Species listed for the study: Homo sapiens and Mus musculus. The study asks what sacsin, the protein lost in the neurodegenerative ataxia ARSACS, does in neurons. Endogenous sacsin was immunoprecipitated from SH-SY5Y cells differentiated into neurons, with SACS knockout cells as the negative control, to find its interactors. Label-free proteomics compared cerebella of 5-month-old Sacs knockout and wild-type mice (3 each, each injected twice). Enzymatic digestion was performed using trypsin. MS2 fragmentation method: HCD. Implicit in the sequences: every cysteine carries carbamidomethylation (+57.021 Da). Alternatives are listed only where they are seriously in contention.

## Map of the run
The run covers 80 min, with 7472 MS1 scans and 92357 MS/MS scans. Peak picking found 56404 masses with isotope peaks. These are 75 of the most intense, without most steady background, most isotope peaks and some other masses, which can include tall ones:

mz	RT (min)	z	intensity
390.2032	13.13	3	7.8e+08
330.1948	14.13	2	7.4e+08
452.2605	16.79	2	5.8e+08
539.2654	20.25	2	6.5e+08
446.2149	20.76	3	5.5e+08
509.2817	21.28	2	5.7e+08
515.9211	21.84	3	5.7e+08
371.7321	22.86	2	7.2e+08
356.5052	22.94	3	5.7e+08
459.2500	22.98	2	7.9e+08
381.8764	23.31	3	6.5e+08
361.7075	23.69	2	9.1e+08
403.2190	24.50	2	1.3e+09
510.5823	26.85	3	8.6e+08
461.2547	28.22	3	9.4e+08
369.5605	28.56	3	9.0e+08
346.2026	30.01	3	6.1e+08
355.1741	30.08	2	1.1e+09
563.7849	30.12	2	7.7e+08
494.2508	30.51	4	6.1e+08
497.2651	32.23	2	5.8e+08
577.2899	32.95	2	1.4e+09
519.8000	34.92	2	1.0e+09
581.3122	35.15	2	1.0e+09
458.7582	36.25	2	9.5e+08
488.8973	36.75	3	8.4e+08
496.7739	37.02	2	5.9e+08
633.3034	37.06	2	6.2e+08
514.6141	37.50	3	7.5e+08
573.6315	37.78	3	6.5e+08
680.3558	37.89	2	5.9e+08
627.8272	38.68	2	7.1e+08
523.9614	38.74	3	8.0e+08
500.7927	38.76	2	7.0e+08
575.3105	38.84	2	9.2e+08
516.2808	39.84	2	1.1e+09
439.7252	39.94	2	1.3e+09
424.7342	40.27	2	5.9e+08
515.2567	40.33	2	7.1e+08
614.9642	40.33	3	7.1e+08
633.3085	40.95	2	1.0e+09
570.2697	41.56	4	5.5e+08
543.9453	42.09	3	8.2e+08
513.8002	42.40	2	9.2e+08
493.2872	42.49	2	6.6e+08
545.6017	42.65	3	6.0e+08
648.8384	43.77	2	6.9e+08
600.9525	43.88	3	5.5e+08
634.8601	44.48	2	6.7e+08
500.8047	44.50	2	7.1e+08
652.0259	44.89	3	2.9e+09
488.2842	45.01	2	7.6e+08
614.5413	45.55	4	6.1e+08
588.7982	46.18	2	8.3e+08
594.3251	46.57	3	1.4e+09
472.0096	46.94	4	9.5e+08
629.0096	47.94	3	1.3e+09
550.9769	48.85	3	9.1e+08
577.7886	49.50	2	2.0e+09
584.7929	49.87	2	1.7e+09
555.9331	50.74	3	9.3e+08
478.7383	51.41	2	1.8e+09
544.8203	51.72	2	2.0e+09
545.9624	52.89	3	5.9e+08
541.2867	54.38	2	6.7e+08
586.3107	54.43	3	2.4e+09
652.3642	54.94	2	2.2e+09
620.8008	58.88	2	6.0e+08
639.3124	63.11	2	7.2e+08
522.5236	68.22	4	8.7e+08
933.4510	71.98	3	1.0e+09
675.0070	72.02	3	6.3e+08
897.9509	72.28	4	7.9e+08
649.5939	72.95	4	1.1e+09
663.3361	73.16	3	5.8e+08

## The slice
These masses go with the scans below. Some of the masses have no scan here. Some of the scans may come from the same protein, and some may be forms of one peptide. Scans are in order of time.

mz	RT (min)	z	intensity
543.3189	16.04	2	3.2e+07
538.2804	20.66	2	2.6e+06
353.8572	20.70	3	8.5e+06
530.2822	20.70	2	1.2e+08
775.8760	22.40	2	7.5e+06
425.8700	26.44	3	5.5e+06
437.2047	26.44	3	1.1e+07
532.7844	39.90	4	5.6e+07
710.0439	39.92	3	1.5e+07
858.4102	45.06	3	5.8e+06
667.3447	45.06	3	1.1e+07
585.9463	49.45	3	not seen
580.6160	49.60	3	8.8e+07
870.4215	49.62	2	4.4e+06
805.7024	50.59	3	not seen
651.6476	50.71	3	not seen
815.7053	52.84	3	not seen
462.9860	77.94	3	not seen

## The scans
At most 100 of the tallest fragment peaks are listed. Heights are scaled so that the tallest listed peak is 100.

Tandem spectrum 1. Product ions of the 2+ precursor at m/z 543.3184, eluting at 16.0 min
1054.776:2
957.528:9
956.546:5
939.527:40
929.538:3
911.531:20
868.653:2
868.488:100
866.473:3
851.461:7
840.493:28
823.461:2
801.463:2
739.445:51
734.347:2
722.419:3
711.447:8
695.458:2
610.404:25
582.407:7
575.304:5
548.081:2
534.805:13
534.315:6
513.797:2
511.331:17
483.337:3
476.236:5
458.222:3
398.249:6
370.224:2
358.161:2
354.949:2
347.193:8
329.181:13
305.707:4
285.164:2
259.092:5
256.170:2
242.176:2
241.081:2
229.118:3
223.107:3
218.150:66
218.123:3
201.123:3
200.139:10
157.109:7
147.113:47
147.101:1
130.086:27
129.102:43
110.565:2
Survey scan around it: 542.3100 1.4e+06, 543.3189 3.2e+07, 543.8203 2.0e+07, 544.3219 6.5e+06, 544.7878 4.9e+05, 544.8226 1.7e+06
Fragment matches: y(1)-H2O+ = 129.102 | y(1)-NH3+ = 130.086 | y(1)+ = 147.113 | y(2)-H2O+ = 200.139 | y(2)-NH3+ = 201.123 | y(2)+ = 218.150 | VE internal = 229.118 | EE-H2O internal = 241.081 | b(4)++ = 256.170 | EE internal = 259.092 | b(2)+ = 285.164 | b(5)++ = 305.707 | y(3)-H2O+ = 329.181 | y(3)+ = 347.193 | VEE internal = 358.161 | b(6)++ = 370.224 | b(3)+ = 398.249 | y(4)-H2O+ = 458.222 | y(4)+ = 476.236 | a(4)+ = 483.337 | b(4)+ = 511.331 | prec-H2O++ = 534.315 | prec-NH3++ = 534.805 | y(5)+ = 575.304 | a(5)+ = 582.407 | b(5)+ = 610.404 | a(6)+ = 711.447 | b(6)-NH3+ = 722.419 | b(6)+ = 739.445 | y(7)+ = 801.463 | a(7)+ = 840.493 | b(7)-NH3+ = 851.461 | b(7)+ = 868.488 | y(8)-H2O+ = 911.531 | y(8)+ = 929.538 | b(8)+ = 939.527
What it could be:
1. RQIIVEEAK (99%)

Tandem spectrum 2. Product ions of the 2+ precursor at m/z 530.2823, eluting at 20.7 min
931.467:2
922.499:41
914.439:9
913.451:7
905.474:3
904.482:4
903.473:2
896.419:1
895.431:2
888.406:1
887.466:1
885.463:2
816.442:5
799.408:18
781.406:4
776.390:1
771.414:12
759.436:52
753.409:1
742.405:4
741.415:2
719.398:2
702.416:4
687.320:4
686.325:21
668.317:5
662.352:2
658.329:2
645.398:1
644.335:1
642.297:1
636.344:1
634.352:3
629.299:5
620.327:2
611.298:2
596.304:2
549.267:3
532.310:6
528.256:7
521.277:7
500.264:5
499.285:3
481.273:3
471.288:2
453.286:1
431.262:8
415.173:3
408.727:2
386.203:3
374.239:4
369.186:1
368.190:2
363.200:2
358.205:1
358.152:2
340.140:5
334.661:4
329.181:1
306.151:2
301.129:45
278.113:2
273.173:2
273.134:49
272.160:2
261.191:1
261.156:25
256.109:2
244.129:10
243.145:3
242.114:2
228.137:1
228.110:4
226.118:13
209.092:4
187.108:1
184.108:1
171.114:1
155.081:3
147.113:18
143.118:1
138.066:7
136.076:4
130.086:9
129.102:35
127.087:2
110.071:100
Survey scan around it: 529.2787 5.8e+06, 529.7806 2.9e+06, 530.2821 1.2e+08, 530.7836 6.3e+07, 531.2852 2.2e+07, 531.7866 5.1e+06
Fragment matches: H immonium = 110.071 | y(1)-H2O+ = 129.102 | y(1)-NH3+ = 130.086 | Y immonium = 136.076 | GL-CO internal = 143.118 | y(1)+ = 147.113 | GL internal = 171.114 | y(2)-H2O+ = 243.145 | y(2)-NH3+ = 244.129 | y(2)+ = 261.156 | GLT internal = 272.160 | a(2)+ = 273.134 | YGG internal = 278.113 | b(2)+ = 301.129 | b(6)-H2O++ = 306.151 | GGLT internal = 329.181 | b(7)-H2O++ = 334.661 | b(3)-H2O+ = 340.140 | b(3)+ = 358.152 | y(3)+ = 374.239 | TGLN internal = 386.203 | b(4)+ = 415.173 | y(4)+ = 431.262 | a(5)+ = 500.264 | prec-H2O++ = 521.277 | b(5)+ = 528.256 | y(5)+ = 532.310 | b(6)-H2O+ = 611.298 | b(6)+ = 629.299 | y(6)+ = 645.398 | a(7)+ = 658.329 | b(7)-H2O+ = 668.317 | b(7)+ = 686.325 | y(7)+ = 702.416 | y(8)-NH3+ = 742.405 | y(8)+ = 759.436 | a(8)+ = 771.414 | b(8)-H2O+ = 781.406 | b(8)+ = 799.408 | a(9)+ = 885.463 | b(9)-NH3+ = 896.419 | y(9)-H2O+ = 904.482 | y(9)-NH3+ = 905.474 | b(9)+ = 913.451 | y(9)+ = 922.499
What it could be:
1. HYGGLTGLNK (99%)
Apparently also in the isolation window: GPSPVSSEGIK/2 at m/z 529.28, with b(2)+ = 155.081 | b(3)+ = 242.114 | y(6)+ = 620.327 | y(7)+ = 719.398 | y(8)+ = 816.442 | y(9)+ = 903.473

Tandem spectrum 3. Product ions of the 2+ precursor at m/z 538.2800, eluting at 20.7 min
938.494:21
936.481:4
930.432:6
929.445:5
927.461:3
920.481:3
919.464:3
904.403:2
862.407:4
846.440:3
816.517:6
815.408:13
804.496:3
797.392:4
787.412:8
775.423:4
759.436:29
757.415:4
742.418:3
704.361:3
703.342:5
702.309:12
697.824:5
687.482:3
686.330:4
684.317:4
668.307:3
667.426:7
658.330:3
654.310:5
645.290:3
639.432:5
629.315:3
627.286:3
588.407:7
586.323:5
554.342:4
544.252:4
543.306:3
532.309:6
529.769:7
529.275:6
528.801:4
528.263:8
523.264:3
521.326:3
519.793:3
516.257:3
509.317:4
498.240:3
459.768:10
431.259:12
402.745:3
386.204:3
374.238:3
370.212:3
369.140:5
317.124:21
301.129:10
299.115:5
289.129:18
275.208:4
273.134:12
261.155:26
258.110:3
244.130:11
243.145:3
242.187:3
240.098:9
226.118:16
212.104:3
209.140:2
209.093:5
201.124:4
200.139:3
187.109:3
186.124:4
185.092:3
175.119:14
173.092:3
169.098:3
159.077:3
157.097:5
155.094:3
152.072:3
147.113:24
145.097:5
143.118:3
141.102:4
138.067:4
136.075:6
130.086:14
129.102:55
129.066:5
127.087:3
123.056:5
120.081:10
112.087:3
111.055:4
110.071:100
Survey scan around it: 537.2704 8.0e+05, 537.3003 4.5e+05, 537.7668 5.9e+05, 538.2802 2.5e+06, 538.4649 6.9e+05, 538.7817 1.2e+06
Fragment matches: none
What it could be: not identified

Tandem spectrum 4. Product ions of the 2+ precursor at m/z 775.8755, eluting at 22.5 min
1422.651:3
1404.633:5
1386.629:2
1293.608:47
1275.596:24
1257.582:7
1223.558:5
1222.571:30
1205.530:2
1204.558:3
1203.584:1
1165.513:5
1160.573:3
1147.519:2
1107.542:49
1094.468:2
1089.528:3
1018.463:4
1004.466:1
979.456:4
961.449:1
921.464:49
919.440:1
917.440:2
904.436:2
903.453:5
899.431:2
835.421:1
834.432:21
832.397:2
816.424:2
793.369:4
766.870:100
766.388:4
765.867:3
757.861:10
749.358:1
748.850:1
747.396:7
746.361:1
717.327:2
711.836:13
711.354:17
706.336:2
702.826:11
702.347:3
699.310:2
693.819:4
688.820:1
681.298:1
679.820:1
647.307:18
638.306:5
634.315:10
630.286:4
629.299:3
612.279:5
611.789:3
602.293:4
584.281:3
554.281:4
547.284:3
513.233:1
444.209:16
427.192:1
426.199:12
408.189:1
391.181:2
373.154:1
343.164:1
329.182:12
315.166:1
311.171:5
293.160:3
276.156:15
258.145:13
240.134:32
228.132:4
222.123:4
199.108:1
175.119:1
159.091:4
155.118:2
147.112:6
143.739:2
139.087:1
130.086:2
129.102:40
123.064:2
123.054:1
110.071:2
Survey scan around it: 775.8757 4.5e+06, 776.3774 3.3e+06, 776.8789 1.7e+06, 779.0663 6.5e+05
Fragment matches: y(1)-H2O+ = 129.102 | y(1)-NH3+ = 130.086 | y(1)+ = 147.112 | W immonium = 159.091 | b(2)-H2O+ = 240.134 | b(2)+ = 258.145 | y(2)+ = 276.156 | b(3)-H2O+ = 311.171 | KAD internal = 315.166 | b(3)+ = 329.182 | ADW internal = 373.154 | y(3)+ = 391.181 | b(4)-H2O+ = 426.199 | b(4)+ = 444.209 | y(4)+ = 547.284 | y(9)++ = 554.281 | a(5)+ = 602.293 | y(10)++ = 611.789 | b(5)-H2O+ = 612.279 | b(11)-H2O++ = 629.299 | b(5)+ = 630.286 | y(5)+ = 634.315 | b(11)++ = 638.306 | y(11)++ = 647.307 | b(12)-H2O++ = 693.819 | b(6)-H2O+ = 699.310 | y(12)-H2O++ = 702.347 | b(12)++ = 702.826 | y(12)++ = 711.354 | b(6)+ = 717.327 | y(6)+ = 747.396 | prec-H2O++ = 766.870 | y(7)-H2O+ = 816.424 | y(7)+ = 834.432 | b(8)-H2O+ = 899.431 | y(8)-H2O+ = 903.453 | y(8)-NH3+ = 904.436 | b(8)+ = 917.440 | y(8)+ = 921.464 | b(9)+ = 1004.466 | y(9)-H2O+ = 1089.528 | y(9)+ = 1107.542 | b(10)+ = 1160.573 | y(10)-H2O+ = 1204.558 | y(10)+ = 1222.571 | b(11)-H2O+ = 1257.582 | b(11)+ = 1275.596 | y(11)+ = 1293.608 | b(12)-H2O+ = 1386.629 | b(12)+ = 1404.633
What it could be:
1. EKADWSSLSRDEK (99%)

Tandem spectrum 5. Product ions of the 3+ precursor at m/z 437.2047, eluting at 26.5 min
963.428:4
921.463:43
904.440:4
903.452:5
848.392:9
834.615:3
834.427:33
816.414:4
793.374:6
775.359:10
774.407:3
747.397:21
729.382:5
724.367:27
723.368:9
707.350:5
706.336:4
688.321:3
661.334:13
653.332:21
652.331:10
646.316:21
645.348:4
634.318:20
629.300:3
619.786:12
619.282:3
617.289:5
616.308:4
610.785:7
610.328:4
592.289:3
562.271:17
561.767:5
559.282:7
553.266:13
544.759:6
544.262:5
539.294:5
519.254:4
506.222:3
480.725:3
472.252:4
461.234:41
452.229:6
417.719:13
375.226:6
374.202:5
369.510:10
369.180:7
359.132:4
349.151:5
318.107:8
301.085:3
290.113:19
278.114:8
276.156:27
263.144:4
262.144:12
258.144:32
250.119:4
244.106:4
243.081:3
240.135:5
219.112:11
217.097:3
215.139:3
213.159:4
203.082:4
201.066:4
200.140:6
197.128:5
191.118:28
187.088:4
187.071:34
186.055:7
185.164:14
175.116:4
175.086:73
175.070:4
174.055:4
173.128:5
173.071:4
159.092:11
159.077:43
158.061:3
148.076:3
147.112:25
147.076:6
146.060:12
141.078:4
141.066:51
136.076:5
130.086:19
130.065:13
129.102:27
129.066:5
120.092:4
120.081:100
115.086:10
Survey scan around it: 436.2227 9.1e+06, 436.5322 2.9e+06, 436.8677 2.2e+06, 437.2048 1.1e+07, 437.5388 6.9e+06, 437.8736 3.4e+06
Compared with scan 4, the neutral mass is about 241.14 Da lighter. Shared peaks include scan 4's y(1)+, y(2)+, y(5)+, y(6)+, y(7)+ and y(8)+.
Fragment matches: y(1)-H2O+ = 129.102 | y(2)-NH3++ = 130.065 | y(1)-NH3+ = 130.086 | y(1)+ = 147.112 | a(2)+ = 159.077 | W immonium = 159.092 | b(2)+ = 187.071 | y(3)-H2O++ = 187.088 | y(2)-H2O+ = 258.144 | y(2)+ = 276.156 | y(6)++ = 374.202 | y(7)++ = 417.719 | y(8)-H2O++ = 452.229 | y(8)++ = 461.234 | LSRD internal = 472.252 | y(9)-H2O++ = 553.266 | y(9)++ = 562.271 | y(10)-H2O++ = 610.785 | y(5)-H2O+ = 616.308 | y(5)-NH3+ = 617.289 | y(10)++ = 619.786 | y(5)+ = 634.318 | y(6)-H2O+ = 729.382 | y(6)+ = 747.397 | y(7)-H2O+ = 816.414 | y(7)+ = 834.427 | y(8)-H2O+ = 903.452 | y(8)-NH3+ = 904.440 | y(8)+ = 921.463
What it could be:
1. ADW[Oxidation]SSLSRDEK (90%)

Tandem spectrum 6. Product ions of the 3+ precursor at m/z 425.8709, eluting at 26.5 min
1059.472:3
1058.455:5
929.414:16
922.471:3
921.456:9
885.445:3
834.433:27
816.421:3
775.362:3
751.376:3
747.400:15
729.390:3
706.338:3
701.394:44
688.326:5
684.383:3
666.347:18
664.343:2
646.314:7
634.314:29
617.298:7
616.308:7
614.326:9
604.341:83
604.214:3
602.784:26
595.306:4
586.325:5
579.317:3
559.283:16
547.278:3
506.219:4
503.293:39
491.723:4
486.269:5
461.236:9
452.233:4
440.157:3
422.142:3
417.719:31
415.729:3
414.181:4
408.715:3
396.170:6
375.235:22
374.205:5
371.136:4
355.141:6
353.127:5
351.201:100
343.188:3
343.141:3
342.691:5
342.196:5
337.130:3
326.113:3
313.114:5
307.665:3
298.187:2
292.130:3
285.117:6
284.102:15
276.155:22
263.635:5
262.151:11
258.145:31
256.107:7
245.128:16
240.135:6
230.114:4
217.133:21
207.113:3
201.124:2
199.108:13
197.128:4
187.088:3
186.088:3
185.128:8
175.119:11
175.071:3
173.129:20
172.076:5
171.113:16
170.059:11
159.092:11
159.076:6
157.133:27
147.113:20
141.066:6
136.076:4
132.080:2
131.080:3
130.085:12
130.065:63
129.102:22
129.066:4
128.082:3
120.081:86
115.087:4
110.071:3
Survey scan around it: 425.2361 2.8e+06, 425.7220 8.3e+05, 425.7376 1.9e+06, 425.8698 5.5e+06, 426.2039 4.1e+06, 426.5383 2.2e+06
Compared with scan 5, the neutral mass is about 34.00 Da lighter. Recurring here: scan 5's y(2)+, y(5)+, y(6)+, y(6)++, y(7)+, y(7)++, y(8)+ and y(8)++. Shifted by that mass, divided by the ion's charge: scan 5's y(10)++ to 602.784.
Fragment matches: y(1)-H2O+ = 129.102 | y(1)-NH3+ = 130.085 | a(2)+ = 141.066 | y(1)+ = 147.113 | W immonium = 159.092 | y(3)-H2O++ = 187.088 | y(2)-H2O+ = 258.145 | y(2)+ = 276.155 | b(3)-H2O+ = 337.130 | D[Dehydrated]WS-H2O internal = 353.127 | b(3)+ = 355.141 | D[Dehydrated]WS internal = 371.136 | y(6)++ = 374.205 | y(7)-H2O++ = 408.715 | y(7)++ = 417.719 | y(8)-H2O++ = 452.233 | y(8)++ = 461.236 | b(9)-H2O++ = 491.723 | y(4)+ = 547.278 | y(10)++ = 602.784 | y(5)-H2O+ = 616.308 | y(5)+ = 634.314 | y(6)-H2O+ = 729.390 | y(6)+ = 747.400 | y(7)-H2O+ = 816.421 | y(7)+ = 834.433 | y(8)+ = 921.456
What it could be:
1. AD[Dehydrated]WSSLSRDEK (85%)

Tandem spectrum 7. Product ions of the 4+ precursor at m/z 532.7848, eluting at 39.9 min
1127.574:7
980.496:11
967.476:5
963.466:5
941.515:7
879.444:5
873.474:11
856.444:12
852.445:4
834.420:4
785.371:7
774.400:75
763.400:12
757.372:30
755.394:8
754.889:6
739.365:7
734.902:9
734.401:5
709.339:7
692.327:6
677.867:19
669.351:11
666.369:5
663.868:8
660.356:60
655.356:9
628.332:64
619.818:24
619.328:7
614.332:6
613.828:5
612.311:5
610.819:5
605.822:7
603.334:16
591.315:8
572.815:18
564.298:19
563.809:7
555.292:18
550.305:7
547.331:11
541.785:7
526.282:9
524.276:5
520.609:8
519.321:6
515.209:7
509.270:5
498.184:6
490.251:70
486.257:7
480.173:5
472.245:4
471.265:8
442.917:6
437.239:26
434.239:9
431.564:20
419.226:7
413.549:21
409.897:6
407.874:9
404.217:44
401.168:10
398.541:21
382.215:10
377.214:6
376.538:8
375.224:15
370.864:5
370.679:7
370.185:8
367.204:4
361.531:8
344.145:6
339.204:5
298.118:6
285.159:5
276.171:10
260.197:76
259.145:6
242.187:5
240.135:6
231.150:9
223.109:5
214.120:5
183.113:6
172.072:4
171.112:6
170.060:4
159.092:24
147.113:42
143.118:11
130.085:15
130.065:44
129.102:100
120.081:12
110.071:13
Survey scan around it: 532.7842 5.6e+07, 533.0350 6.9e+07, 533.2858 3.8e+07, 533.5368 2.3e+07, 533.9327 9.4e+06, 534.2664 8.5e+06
Fragment matches: H immonium = 110.071 | F immonium = 120.081 | y(1)-H2O+ = 129.102 | y(1)-NH3+ = 130.085 | GI-CO internal = 143.118 | y(1)+ = 147.113 | W immonium = 159.092 | GI internal = 171.112 | NG internal = 172.072 | VN internal = 214.120 | y(2)-H2O+ = 242.187 | b(2)-NH3+ = 259.145 | y(2)+ = 260.197 | b(2)+ = 276.171 | LDD internal = 344.145 | y(3)+ = 375.224 | b(9)+++ = 376.538 | b(3)+ = 377.214 | GLDD internal = 401.168 | b(10)+++ = 419.226 | b(4)+ = 434.239 | y(8)++ = 437.239 | b(8)++ = 471.265 | y(4)-H2O+ = 472.245 | y(4)+ = 490.251 | b(13)+++ = 509.270 | b(5)+ = 547.331 | b(9)-H2O++ = 555.292 | b(9)++ = 564.298 | y(5)+ = 603.334 | b(10)-H2O++ = 619.328 | b(10)-NH3++ = 619.818 | b(10)++ = 628.332 | y(6)+ = 660.356 | b(11)-NH3++ = 669.351 | b(11)++ = 677.867 | b(13)-NH3++ = 754.889 | b(13)-NH3++ M+1 = 755.394 | y(7)-NH3+ = 757.372 | b(13)++ = 763.400 | y(7)+ = 774.400 | y(8)-NH3+ = 856.444 | y(8)+ = 873.474 | b(8)+ = 941.515
What it could be:
1. KFTGIKHEWQVNGLDDIK (99%)

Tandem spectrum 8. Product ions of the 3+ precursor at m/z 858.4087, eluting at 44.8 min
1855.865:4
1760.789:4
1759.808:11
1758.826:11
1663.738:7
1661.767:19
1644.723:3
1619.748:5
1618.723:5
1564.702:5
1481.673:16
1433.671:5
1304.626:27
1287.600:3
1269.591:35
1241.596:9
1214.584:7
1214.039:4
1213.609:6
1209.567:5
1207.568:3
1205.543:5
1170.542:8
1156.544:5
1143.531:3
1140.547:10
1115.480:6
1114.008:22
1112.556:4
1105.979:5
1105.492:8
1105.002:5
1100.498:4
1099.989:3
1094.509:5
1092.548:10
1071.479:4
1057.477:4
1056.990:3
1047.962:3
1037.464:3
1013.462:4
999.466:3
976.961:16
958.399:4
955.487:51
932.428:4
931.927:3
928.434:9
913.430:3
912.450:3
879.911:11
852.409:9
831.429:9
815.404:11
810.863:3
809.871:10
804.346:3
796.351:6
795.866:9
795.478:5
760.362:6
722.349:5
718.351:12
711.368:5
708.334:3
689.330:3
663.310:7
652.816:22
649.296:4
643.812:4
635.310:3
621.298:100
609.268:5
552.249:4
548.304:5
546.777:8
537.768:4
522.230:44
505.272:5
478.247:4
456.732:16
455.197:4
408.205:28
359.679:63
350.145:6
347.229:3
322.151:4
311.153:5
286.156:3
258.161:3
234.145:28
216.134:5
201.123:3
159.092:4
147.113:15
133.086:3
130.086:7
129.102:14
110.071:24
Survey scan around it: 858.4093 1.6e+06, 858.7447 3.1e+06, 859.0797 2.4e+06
Fragment matches: H immonium = 110.071 | y(1)-H2O+ = 129.102 | y(1)-NH3+ = 130.086 | y(1)+ = 147.113 | IS internal = 201.123 | y(2)-H2O+ = 216.134 | y(2)+ = 234.145 | b(5)++ = 311.153 | y(3)+ = 347.229 | PDH internal = 350.145 | b(6)++ = 359.679 | b(7)++ = 408.205 | PPME internal = 455.197 | b(8)++ = 456.732 | y(8)++ = 478.247 | b(4)+ = 522.230 | y(9)-H2O++ = 537.768 | y(9)++ = 546.777 | y(5)+ = 548.304 | PPPME internal = 552.249 | PFYSN internal = 609.268 | b(5)+ = 621.298 | y(11)-H2O++ = 643.812 | PPPPME internal = 649.296 | y(11)++ = 652.816 | y(12)-H2O++ = 708.334 | y(6)+ = 711.368 | b(6)+ = 718.351 | PFYSNI internal = 722.349 | b(14)++ = 809.871 | b(7)+ = 815.404 | prec-H2O+++ = 852.409 | y(15)++ = 879.911 | b(8)+ = 912.450 | y(16)++ = 928.434 | b(16)++ = 931.927 | b(16)++ M+1 = 932.428 | y(8)+ = 955.487 | y(17)++ = 976.961 | b(17)++ = 1013.462 | b(18)-H2O++ = 1047.962 | y(9)+ = 1092.548 | b(19)-H2O++ = 1105.002 | b(19)-NH3++ = 1105.492 | a(10)+ = 1112.556 | b(19)++ = 1114.008 | b(10)+ = 1140.547 | y(20)-H2O++ = 1156.544 | b(20)++ = 1170.542 | b(21)-NH3++ = 1205.543 | y(10)+ = 1207.568 | a(11)+ = 1241.596 | b(11)+ = 1269.591 | y(11)-NH3+ = 1287.600 | y(11)+ = 1304.626 | y(12)+ = 1433.671 | b(13)+ = 1481.673 | y(13)+ = 1564.702 | b(14)+ = 1618.723 | y(14)-NH3+ = 1644.723 | y(14)+ = 1661.767 | y(15)+ = 1758.826 | y(16)+ = 1855.865
What it could be:
1. RSYDVPPPPMEPDHPFYSNISK (99%)

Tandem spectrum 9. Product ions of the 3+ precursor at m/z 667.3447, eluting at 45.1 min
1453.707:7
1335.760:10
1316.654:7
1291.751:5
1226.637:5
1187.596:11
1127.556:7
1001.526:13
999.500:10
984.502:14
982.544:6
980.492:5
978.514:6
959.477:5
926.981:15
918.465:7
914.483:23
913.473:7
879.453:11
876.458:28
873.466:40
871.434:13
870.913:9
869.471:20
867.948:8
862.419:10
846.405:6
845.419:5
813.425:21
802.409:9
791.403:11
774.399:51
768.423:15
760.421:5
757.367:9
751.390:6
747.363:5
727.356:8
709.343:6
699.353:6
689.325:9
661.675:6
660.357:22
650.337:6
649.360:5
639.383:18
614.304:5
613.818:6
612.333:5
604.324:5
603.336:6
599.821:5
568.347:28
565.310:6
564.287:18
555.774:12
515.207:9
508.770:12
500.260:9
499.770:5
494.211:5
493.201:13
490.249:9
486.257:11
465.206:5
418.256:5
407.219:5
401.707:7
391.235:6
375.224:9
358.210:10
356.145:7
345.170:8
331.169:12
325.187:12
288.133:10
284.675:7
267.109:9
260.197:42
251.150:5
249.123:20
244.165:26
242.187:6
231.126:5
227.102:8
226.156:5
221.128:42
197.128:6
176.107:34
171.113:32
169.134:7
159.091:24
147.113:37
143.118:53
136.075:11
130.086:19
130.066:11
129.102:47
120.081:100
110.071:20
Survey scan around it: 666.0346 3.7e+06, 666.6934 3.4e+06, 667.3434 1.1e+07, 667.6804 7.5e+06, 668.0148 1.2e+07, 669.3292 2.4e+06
Relative to scan 7, this peptide measures about 128.10 Da lighter. Shared peaks include scan 7's y(1)+, y(2)+, y(3)+, y(4)+, y(5)+, y(6)+, y(7)+ and y(8)+. Shifted by that mass, divided by the ion's charge: that scan's b(3)+ to 249.123 (b(2)+ here), b(8)+ to 813.425 (b(7)+ here), b(8)++ to 407.219 (b(7)++ here), b(9)++ to 500.260 (b(8)++ here), b(10)++ to 564.287 (b(9)++ here).
Fragment matches: H immonium = 110.071 | F immonium = 120.081 | y(1)-H2O+ = 129.102 | y(1)-NH3+ = 130.086 | GI-CO internal = 143.118 | y(1)+ = 147.113 | W immonium = 159.091 | GI internal = 171.113 | a(2)+ = 221.128 | y(2)-H2O+ = 242.187 | b(2)+ = 249.123 | y(2)+ = 260.197 | HE internal = 267.109 | b(3)-H2O+ = 288.133 | y(3)+ = 375.224 | b(7)++ = 407.219 | y(4)+ = 490.249 | b(8)++ = 500.260 | b(9)-NH3++ = 555.774 | b(9)++ = 564.287 | y(5)+ = 603.336 | b(10)++ = 613.818 | y(6)+ = 660.357 | prec-NH3+++ = 661.675 | b(12)++ = 699.353 | y(12)++ = 727.356 | y(7)-NH3+ = 757.367 | y(7)+ = 774.399 | y(13)++ = 791.403 | b(7)+ = 813.425 | y(15)-NH3++ = 867.948 | b(15)++ = 870.913 | y(8)+ = 873.466 | y(15)++ = 876.458 | b(16)-H2O++ = 918.465 | y(16)++ = 926.981 | y(9)-NH3+ = 984.502 | b(8)+ = 999.500 | y(9)+ = 1001.526 | b(9)+ = 1127.556 | y(10)+ = 1187.596 | b(10)+ = 1226.637 | y(11)+ = 1316.654 | y(12)+ = 1453.707
What it could be:
1. FTGIKHEWQVNGLDDIK (99%)

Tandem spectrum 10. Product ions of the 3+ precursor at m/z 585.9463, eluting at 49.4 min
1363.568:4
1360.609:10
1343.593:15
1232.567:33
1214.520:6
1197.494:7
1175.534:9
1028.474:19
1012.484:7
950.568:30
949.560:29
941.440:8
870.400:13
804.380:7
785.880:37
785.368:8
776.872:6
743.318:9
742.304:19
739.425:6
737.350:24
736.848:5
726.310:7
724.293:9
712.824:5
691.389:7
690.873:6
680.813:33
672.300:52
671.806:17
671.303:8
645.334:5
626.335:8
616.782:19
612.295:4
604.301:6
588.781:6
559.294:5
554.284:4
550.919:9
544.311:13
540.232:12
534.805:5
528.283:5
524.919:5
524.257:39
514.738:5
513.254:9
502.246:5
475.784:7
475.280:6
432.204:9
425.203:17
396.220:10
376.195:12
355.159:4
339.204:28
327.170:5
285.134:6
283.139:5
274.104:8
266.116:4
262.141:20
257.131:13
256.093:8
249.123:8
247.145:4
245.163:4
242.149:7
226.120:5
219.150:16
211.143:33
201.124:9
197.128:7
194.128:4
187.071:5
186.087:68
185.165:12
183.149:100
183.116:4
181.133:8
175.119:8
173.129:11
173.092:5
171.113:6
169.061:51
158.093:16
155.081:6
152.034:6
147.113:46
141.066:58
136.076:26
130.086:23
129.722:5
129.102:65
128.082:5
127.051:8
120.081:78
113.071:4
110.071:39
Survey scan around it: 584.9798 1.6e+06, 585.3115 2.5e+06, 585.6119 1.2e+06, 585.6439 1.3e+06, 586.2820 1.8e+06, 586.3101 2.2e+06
Fragment matches: F immonium = 120.081 | y(1)-H2O+ = 129.102 | y(1)-NH3+ = 130.086 | Y immonium = 136.076 | y(1)+ = 147.113 | a(2)+ = 158.093 | b(2)-NH3+ = 169.061 | PI-CO internal = 183.149 | b(2)+ = 186.087 | PI internal = 211.143 | IQ internal = 242.149 | y(2)+ = 262.141 | b(3)-NH3+ = 266.116 | b(3)+ = 283.139 | PIQ internal = 339.204 | b(4)+ = 396.220 | y(3)+ = 425.203 | y(8)++ = 514.738 | y(13)+++ = 524.257 | y(4)+ = 540.232 | y(10)++ = 616.782 | y(11)-H2O++ = 671.806 | y(11)-NH3++ = 672.300 | y(11)++ = 680.813 | y(5)-H2O+ = 724.293 | y(12)++ = 737.350 | y(5)+ = 742.304 | y(13)-H2O++ = 776.872 | y(13)++ = 785.880 | y(6)+ = 870.400 | y(7)+ = 941.440 | y(8)+ = 1028.474 | y(9)+ = 1175.534 | y(10)+ = 1232.567 | y(11)-NH3+ = 1343.593 | y(11)+ = 1360.609
What it could be:
1. ANPIQGFSAKW[Oxidation]DYDK (75%)

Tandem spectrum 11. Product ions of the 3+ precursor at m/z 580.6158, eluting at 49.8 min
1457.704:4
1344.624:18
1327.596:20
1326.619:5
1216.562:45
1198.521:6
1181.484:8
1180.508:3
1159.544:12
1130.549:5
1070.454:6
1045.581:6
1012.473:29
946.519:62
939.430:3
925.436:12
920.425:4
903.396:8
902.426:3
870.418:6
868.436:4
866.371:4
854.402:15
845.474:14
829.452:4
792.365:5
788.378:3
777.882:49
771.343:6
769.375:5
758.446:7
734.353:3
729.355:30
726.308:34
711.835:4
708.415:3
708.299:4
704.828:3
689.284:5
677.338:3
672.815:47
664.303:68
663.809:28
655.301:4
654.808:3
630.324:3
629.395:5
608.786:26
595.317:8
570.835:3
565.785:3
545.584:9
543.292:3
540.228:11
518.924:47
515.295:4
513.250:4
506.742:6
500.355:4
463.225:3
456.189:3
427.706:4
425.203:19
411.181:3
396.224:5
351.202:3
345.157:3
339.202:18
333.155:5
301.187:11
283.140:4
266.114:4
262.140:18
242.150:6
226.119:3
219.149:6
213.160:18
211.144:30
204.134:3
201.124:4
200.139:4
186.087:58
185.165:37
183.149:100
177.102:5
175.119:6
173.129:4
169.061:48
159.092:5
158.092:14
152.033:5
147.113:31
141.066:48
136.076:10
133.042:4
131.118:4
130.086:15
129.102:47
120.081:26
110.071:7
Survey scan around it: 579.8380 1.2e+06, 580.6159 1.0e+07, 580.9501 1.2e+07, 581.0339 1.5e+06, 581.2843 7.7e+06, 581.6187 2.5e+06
Fragment matches: F immonium = 120.081 | y(1)-H2O+ = 129.102 | y(1)-NH3+ = 130.086 | Y immonium = 136.076 | y(1)+ = 147.113 | a(2)+ = 158.092 | W immonium = 159.092 | b(2)-NH3+ = 169.061 | PI-CO internal = 183.149 | b(2)+ = 186.087 | AK internal = 200.139 | PI internal = 211.144 | IQ internal = 242.150 | y(2)+ = 262.140 | b(3)-NH3+ = 266.114 | b(3)+ = 283.140 | QGF internal = 333.155 | PIQ internal = 339.202 | b(4)+ = 396.224 | y(3)+ = 425.203 | y(6)++ = 427.706 | y(7)++ = 463.225 | y(8)++ = 506.742 | y(13)+++ = 518.924 | y(4)+ = 540.228 | PIQGF internal = 543.292 | y(10)++ = 608.786 | PIQGFS internal = 630.324 | y(11)-H2O++ = 663.809 | y(11)-NH3++ = 664.303 | y(11)++ = 672.815 | y(5)-H2O+ = 708.299 | y(5)+ = 726.308 | y(12)++ = 729.355 | y(13)-NH3++ = 769.375 | y(13)++ = 777.882 | y(6)+ = 854.402 | b(9)-H2O+ = 868.436 | prec++ = 870.418 | y(7)+ = 925.436 | y(8)+ = 1012.473 | y(9)+ = 1159.544 | y(10)+ = 1216.562 | y(11)-H2O+ = 1326.619 | y(11)-NH3+ = 1327.596 | y(11)+ = 1344.624 | y(12)+ = 1457.704
What it could be:
1. ANPIQGFSAKWDYDK (99%)

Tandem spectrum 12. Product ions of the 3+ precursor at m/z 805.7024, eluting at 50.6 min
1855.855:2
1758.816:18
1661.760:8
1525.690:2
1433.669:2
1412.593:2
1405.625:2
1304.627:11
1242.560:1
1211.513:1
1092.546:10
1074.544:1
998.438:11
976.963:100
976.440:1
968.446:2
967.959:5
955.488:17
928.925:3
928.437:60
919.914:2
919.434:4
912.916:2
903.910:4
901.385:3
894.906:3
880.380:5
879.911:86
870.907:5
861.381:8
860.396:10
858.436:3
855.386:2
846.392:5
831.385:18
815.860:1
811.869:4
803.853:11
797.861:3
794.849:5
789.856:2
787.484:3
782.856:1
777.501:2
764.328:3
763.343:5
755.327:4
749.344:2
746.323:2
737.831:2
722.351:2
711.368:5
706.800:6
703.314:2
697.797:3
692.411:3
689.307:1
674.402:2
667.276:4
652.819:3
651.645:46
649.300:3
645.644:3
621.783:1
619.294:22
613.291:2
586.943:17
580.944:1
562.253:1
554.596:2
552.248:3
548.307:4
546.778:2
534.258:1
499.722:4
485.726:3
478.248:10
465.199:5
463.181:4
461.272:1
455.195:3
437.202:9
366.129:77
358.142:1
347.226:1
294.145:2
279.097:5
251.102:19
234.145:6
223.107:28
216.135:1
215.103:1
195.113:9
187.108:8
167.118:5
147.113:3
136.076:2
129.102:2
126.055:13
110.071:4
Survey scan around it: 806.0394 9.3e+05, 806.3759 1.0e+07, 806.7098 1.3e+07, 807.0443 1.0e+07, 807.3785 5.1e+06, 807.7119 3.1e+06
Compared with scan 8, this peptide measures about 158.12 Da lighter. Recurring here: scan 8's y(5)+, y(6)+, y(8)+, y(8)++, y(9)+, y(9)++, y(11)+ and y(11)++.
Fragment matches: H immonium = 110.071 | y(1)-H2O+ = 129.102 | Y immonium = 136.076 | y(1)+ = 147.113 | y(2)-H2O+ = 216.135 | a(2)+ = 223.107 | y(2)+ = 234.145 | b(2)+ = 251.102 | y(3)+ = 347.226 | b(3)+ = 366.129 | a(4)+ = 437.202 | y(4)+ = 461.272 | b(4)+ = 465.199 | y(8)++ = 478.248 | y(9)++ = 546.778 | y(5)+ = 548.307 | y(11)++ = 652.819 | y(6)+ = 711.368 | PFYSNI internal = 722.351 | y(7)+ = 858.436 | y(15)++ = 870.907 | y(16)++ = 919.434 | y(8)+ = 955.488 | y(9)-H2O+ = 1074.544 | y(9)+ = 1092.546 | y(11)+ = 1304.627
What it could be:
1. SYDVP[Oxidation]PPPME[Dehydrated]PDHPFYSNISK (50%)
2. SYDVPP[Oxidation]PPME[Dehydrated]PDHPFYSNISK (25%)
3. SYDVPPPPM[Oxidation]E[Dehydrated]PDHPFYSNISK (5%)
Too few site-determining ions to place the modification firmly.

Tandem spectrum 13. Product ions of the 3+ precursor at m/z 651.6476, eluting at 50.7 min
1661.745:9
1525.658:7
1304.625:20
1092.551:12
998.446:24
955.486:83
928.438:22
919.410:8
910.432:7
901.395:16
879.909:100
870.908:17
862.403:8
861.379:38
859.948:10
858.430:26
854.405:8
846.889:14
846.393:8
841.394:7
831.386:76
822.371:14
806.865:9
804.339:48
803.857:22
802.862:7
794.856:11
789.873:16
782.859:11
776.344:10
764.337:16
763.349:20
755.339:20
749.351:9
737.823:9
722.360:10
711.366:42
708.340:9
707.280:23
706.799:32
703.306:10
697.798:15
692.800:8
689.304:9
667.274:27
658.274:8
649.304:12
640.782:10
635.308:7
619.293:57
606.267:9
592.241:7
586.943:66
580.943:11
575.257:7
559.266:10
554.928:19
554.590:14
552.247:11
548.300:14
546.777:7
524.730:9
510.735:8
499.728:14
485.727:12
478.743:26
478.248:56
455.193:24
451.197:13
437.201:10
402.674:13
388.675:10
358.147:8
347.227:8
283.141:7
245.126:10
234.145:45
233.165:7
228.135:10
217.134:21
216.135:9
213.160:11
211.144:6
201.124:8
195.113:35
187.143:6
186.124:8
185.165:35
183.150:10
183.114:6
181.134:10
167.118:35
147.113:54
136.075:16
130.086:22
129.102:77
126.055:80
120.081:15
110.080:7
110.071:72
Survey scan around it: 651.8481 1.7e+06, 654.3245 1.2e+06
Relative to scan 8, the neutral mass is about 620.28 Da lighter. The peaks in common include scan 8's y(8)+, y(8)++, y(9)+, y(9)++, y(11)+, y(14)+, y(15)++ and y(16)++. Moved by the same mass, divided by the ion's charge: scan 8's b(11)+ to 649.304 (b(6)+ here), b(13)+ to 861.379 (b(8)+ here), b(14)+ to 998.446 (b(9)+ here), b(14)++ to 499.728 (b(9)++ here), b(17)++ to 703.306 (b(12)++ here).
Fragment matches: H immonium = 110.071 | F immonium = 120.081 | y(1)-H2O+ = 129.102 | y(1)-NH3+ = 130.086 | Y immonium = 136.075 | y(1)+ = 147.113 | a(2)+ = 167.118 | IS-H2O internal = 183.114 | b(2)+ = 195.113 | IS internal = 201.124 | y(2)-H2O+ = 216.135 | PF-CO internal = 217.134 | NI internal = 228.135 | y(2)+ = 234.145 | PF internal = 245.126 | y(3)+ = 347.227 | PPME internal = 455.193 | y(8)++ = 478.248 | b(9)++ = 499.728 | y(9)++ = 546.777 | y(5)+ = 548.300 | PPPME internal = 552.247 | y(14)+++ = 554.590 | y(14)+++ M+1 = 554.928 | y(15)+++ = 586.943 | y(16)+++ = 619.293 | b(6)+ = 649.304 | PPMEPD internal = 667.274 | b(12)++ = 703.306 | PMEPDH internal = 707.280 | y(12)-H2O++ = 708.340 | y(6)+ = 711.366 | b(13)-H2O++ = 737.823 | y(13)++ = 782.859 | b(14)-H2O++ = 794.856 | b(14)++ = 803.857 | y(14)-H2O++ = 822.371 | y(14)++ = 831.386 | y(7)+ = 858.430 | b(8)+ = 861.379 | y(15)-H2O++ = 870.908 | y(15)++ = 879.909 | y(16)++ = 928.438 | y(8)+ = 955.486 | b(9)+ = 998.446 | y(9)+ = 1092.551 | y(11)+ = 1304.625 | y(14)+ = 1661.745
What it could be:
1. PPPPMEPDHPFYSNISK (99%)

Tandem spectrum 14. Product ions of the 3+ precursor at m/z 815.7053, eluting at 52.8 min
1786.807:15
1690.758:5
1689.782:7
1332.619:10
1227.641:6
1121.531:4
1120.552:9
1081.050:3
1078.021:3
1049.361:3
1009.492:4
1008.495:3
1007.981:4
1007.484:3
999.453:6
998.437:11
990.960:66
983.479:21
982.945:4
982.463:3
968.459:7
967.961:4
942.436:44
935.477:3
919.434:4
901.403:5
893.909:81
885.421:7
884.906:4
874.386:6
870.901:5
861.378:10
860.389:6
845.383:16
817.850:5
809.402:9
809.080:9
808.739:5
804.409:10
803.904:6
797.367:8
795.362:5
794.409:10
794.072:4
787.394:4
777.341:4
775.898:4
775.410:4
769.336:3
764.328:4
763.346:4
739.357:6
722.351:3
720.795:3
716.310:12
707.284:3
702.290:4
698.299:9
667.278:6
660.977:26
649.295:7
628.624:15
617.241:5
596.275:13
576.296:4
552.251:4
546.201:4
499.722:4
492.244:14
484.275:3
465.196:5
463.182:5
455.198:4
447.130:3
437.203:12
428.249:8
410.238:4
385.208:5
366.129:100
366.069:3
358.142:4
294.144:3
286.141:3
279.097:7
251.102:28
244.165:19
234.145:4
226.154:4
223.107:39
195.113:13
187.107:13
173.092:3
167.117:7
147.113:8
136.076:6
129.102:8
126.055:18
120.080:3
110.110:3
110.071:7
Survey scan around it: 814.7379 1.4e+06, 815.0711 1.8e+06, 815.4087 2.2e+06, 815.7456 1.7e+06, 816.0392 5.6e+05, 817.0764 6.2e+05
Fragment matches: H immonium = 110.071 | F immonium = 120.080 | y(1)-H2O+ = 129.102 | Y immonium = 136.076 | y(1)+ = 147.113 | PP-CO internal = 167.117 | PP internal = 195.113 | a(2)+ = 223.107 | y(2)+ = 234.145 | b(2)+ = 251.102 | YD internal = 279.097 | PME internal = 358.142 | b(3)+ = 366.129 | a(4)+ = 437.203 | PPME internal = 455.198 | b(4)+ = 465.196 | y(8)++ = 492.244 | PPPME internal = 552.251 | y(5)+ = 576.296 | PPMEPD internal = 667.278 | PMEPDH internal = 707.284 | y(6)+ = 739.357 | y(14)++ = 845.383 | y(15)-H2O++ = 884.906 | y(15)++ = 893.909 | y(16)++ = 942.436 | y(8)+ = 983.479 | y(17)++ = 990.960 | y(9)+ = 1120.552 | y(11)+ = 1332.619 | y(15)+ = 1786.807
What it could be:
1. SYDVPPPPMEPDHPFYS[Formyl]NISK (85%)

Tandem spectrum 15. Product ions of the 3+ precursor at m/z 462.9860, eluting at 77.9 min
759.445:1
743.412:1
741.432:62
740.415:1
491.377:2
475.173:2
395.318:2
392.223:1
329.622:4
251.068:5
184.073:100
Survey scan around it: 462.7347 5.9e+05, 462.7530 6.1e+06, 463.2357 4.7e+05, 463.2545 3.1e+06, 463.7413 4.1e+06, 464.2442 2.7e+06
Fragment matches: none
What it could be: unassigned

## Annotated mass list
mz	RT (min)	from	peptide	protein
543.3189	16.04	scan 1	RQIIVEEAK	Cfl2
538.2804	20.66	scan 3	unassigned	-
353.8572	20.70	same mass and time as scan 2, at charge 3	HYGGLTGLNK	Pgam1 (or a close relative)
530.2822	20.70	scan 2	HYGGLTGLNK	Pgam1 (or a close relative)
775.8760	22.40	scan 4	EKADWSSLSRDEK	Cox4i1
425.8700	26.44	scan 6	AD[Dehydrated]WSSLSRDEK	Cox4i1
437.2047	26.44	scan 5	ADW[Oxidation]SSLSRDEK	Cox4i1
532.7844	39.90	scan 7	KFTGIKHEWQVNGLDDIK	Cfl2
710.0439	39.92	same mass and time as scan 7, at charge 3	KFTGIKHEWQVNGLDDIK	Cfl2
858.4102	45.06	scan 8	RSYDVPPPPMEPDHPFYSNISK	Pgam1 (or a close relative)
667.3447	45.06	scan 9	FTGIKHEWQVNGLDDIK	Cfl2
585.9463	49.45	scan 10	ANPIQGFSAKW[Oxidation]DYDK (uncertain)	Cox4i1, if the peptide is right
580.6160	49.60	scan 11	ANPIQGFSAKWDYDK	Cox4i1
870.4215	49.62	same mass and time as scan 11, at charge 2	ANPIQGFSAKWDYDK	Cox4i1
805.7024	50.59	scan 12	SYDVP[Oxidation]PPPME[Dehydrated]PDHPFYSNISK (site uncertain)	Pgam1 (or a close relative)
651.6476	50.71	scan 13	PPPPMEPDHPFYSNISK	Pgam1 (or a close relative)
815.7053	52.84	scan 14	SYDVPPPPMEPDHPFYS[Formyl]NISK	Pgam1 (or a close relative)
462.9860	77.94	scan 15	unassigned	-

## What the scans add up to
- Scans 1, 7 and 9: 3 peptides of Cofilin-2 (Cfl2, P45591). These scans cover residues 45-53 and 127-144 of its 166 residues.
- Scans 2, 8, 12, 13 and 14: 4 peptides of Phosphoglycerate mutase 1 (Pgam1, Q9DBJ1). These scans cover residues 91-100 and 117-138 of its 254 residues. Each could also come from a close relative.
- Scans 4, 5, 6 and 11: 3 peptides of Cytochrome c oxidase subunit 4 isoform 1, mitochondrial (Cox4i1, P19783). These scans cover residues 66-78 and 150-164 of its 169 residues. Scan 10 may belong here too.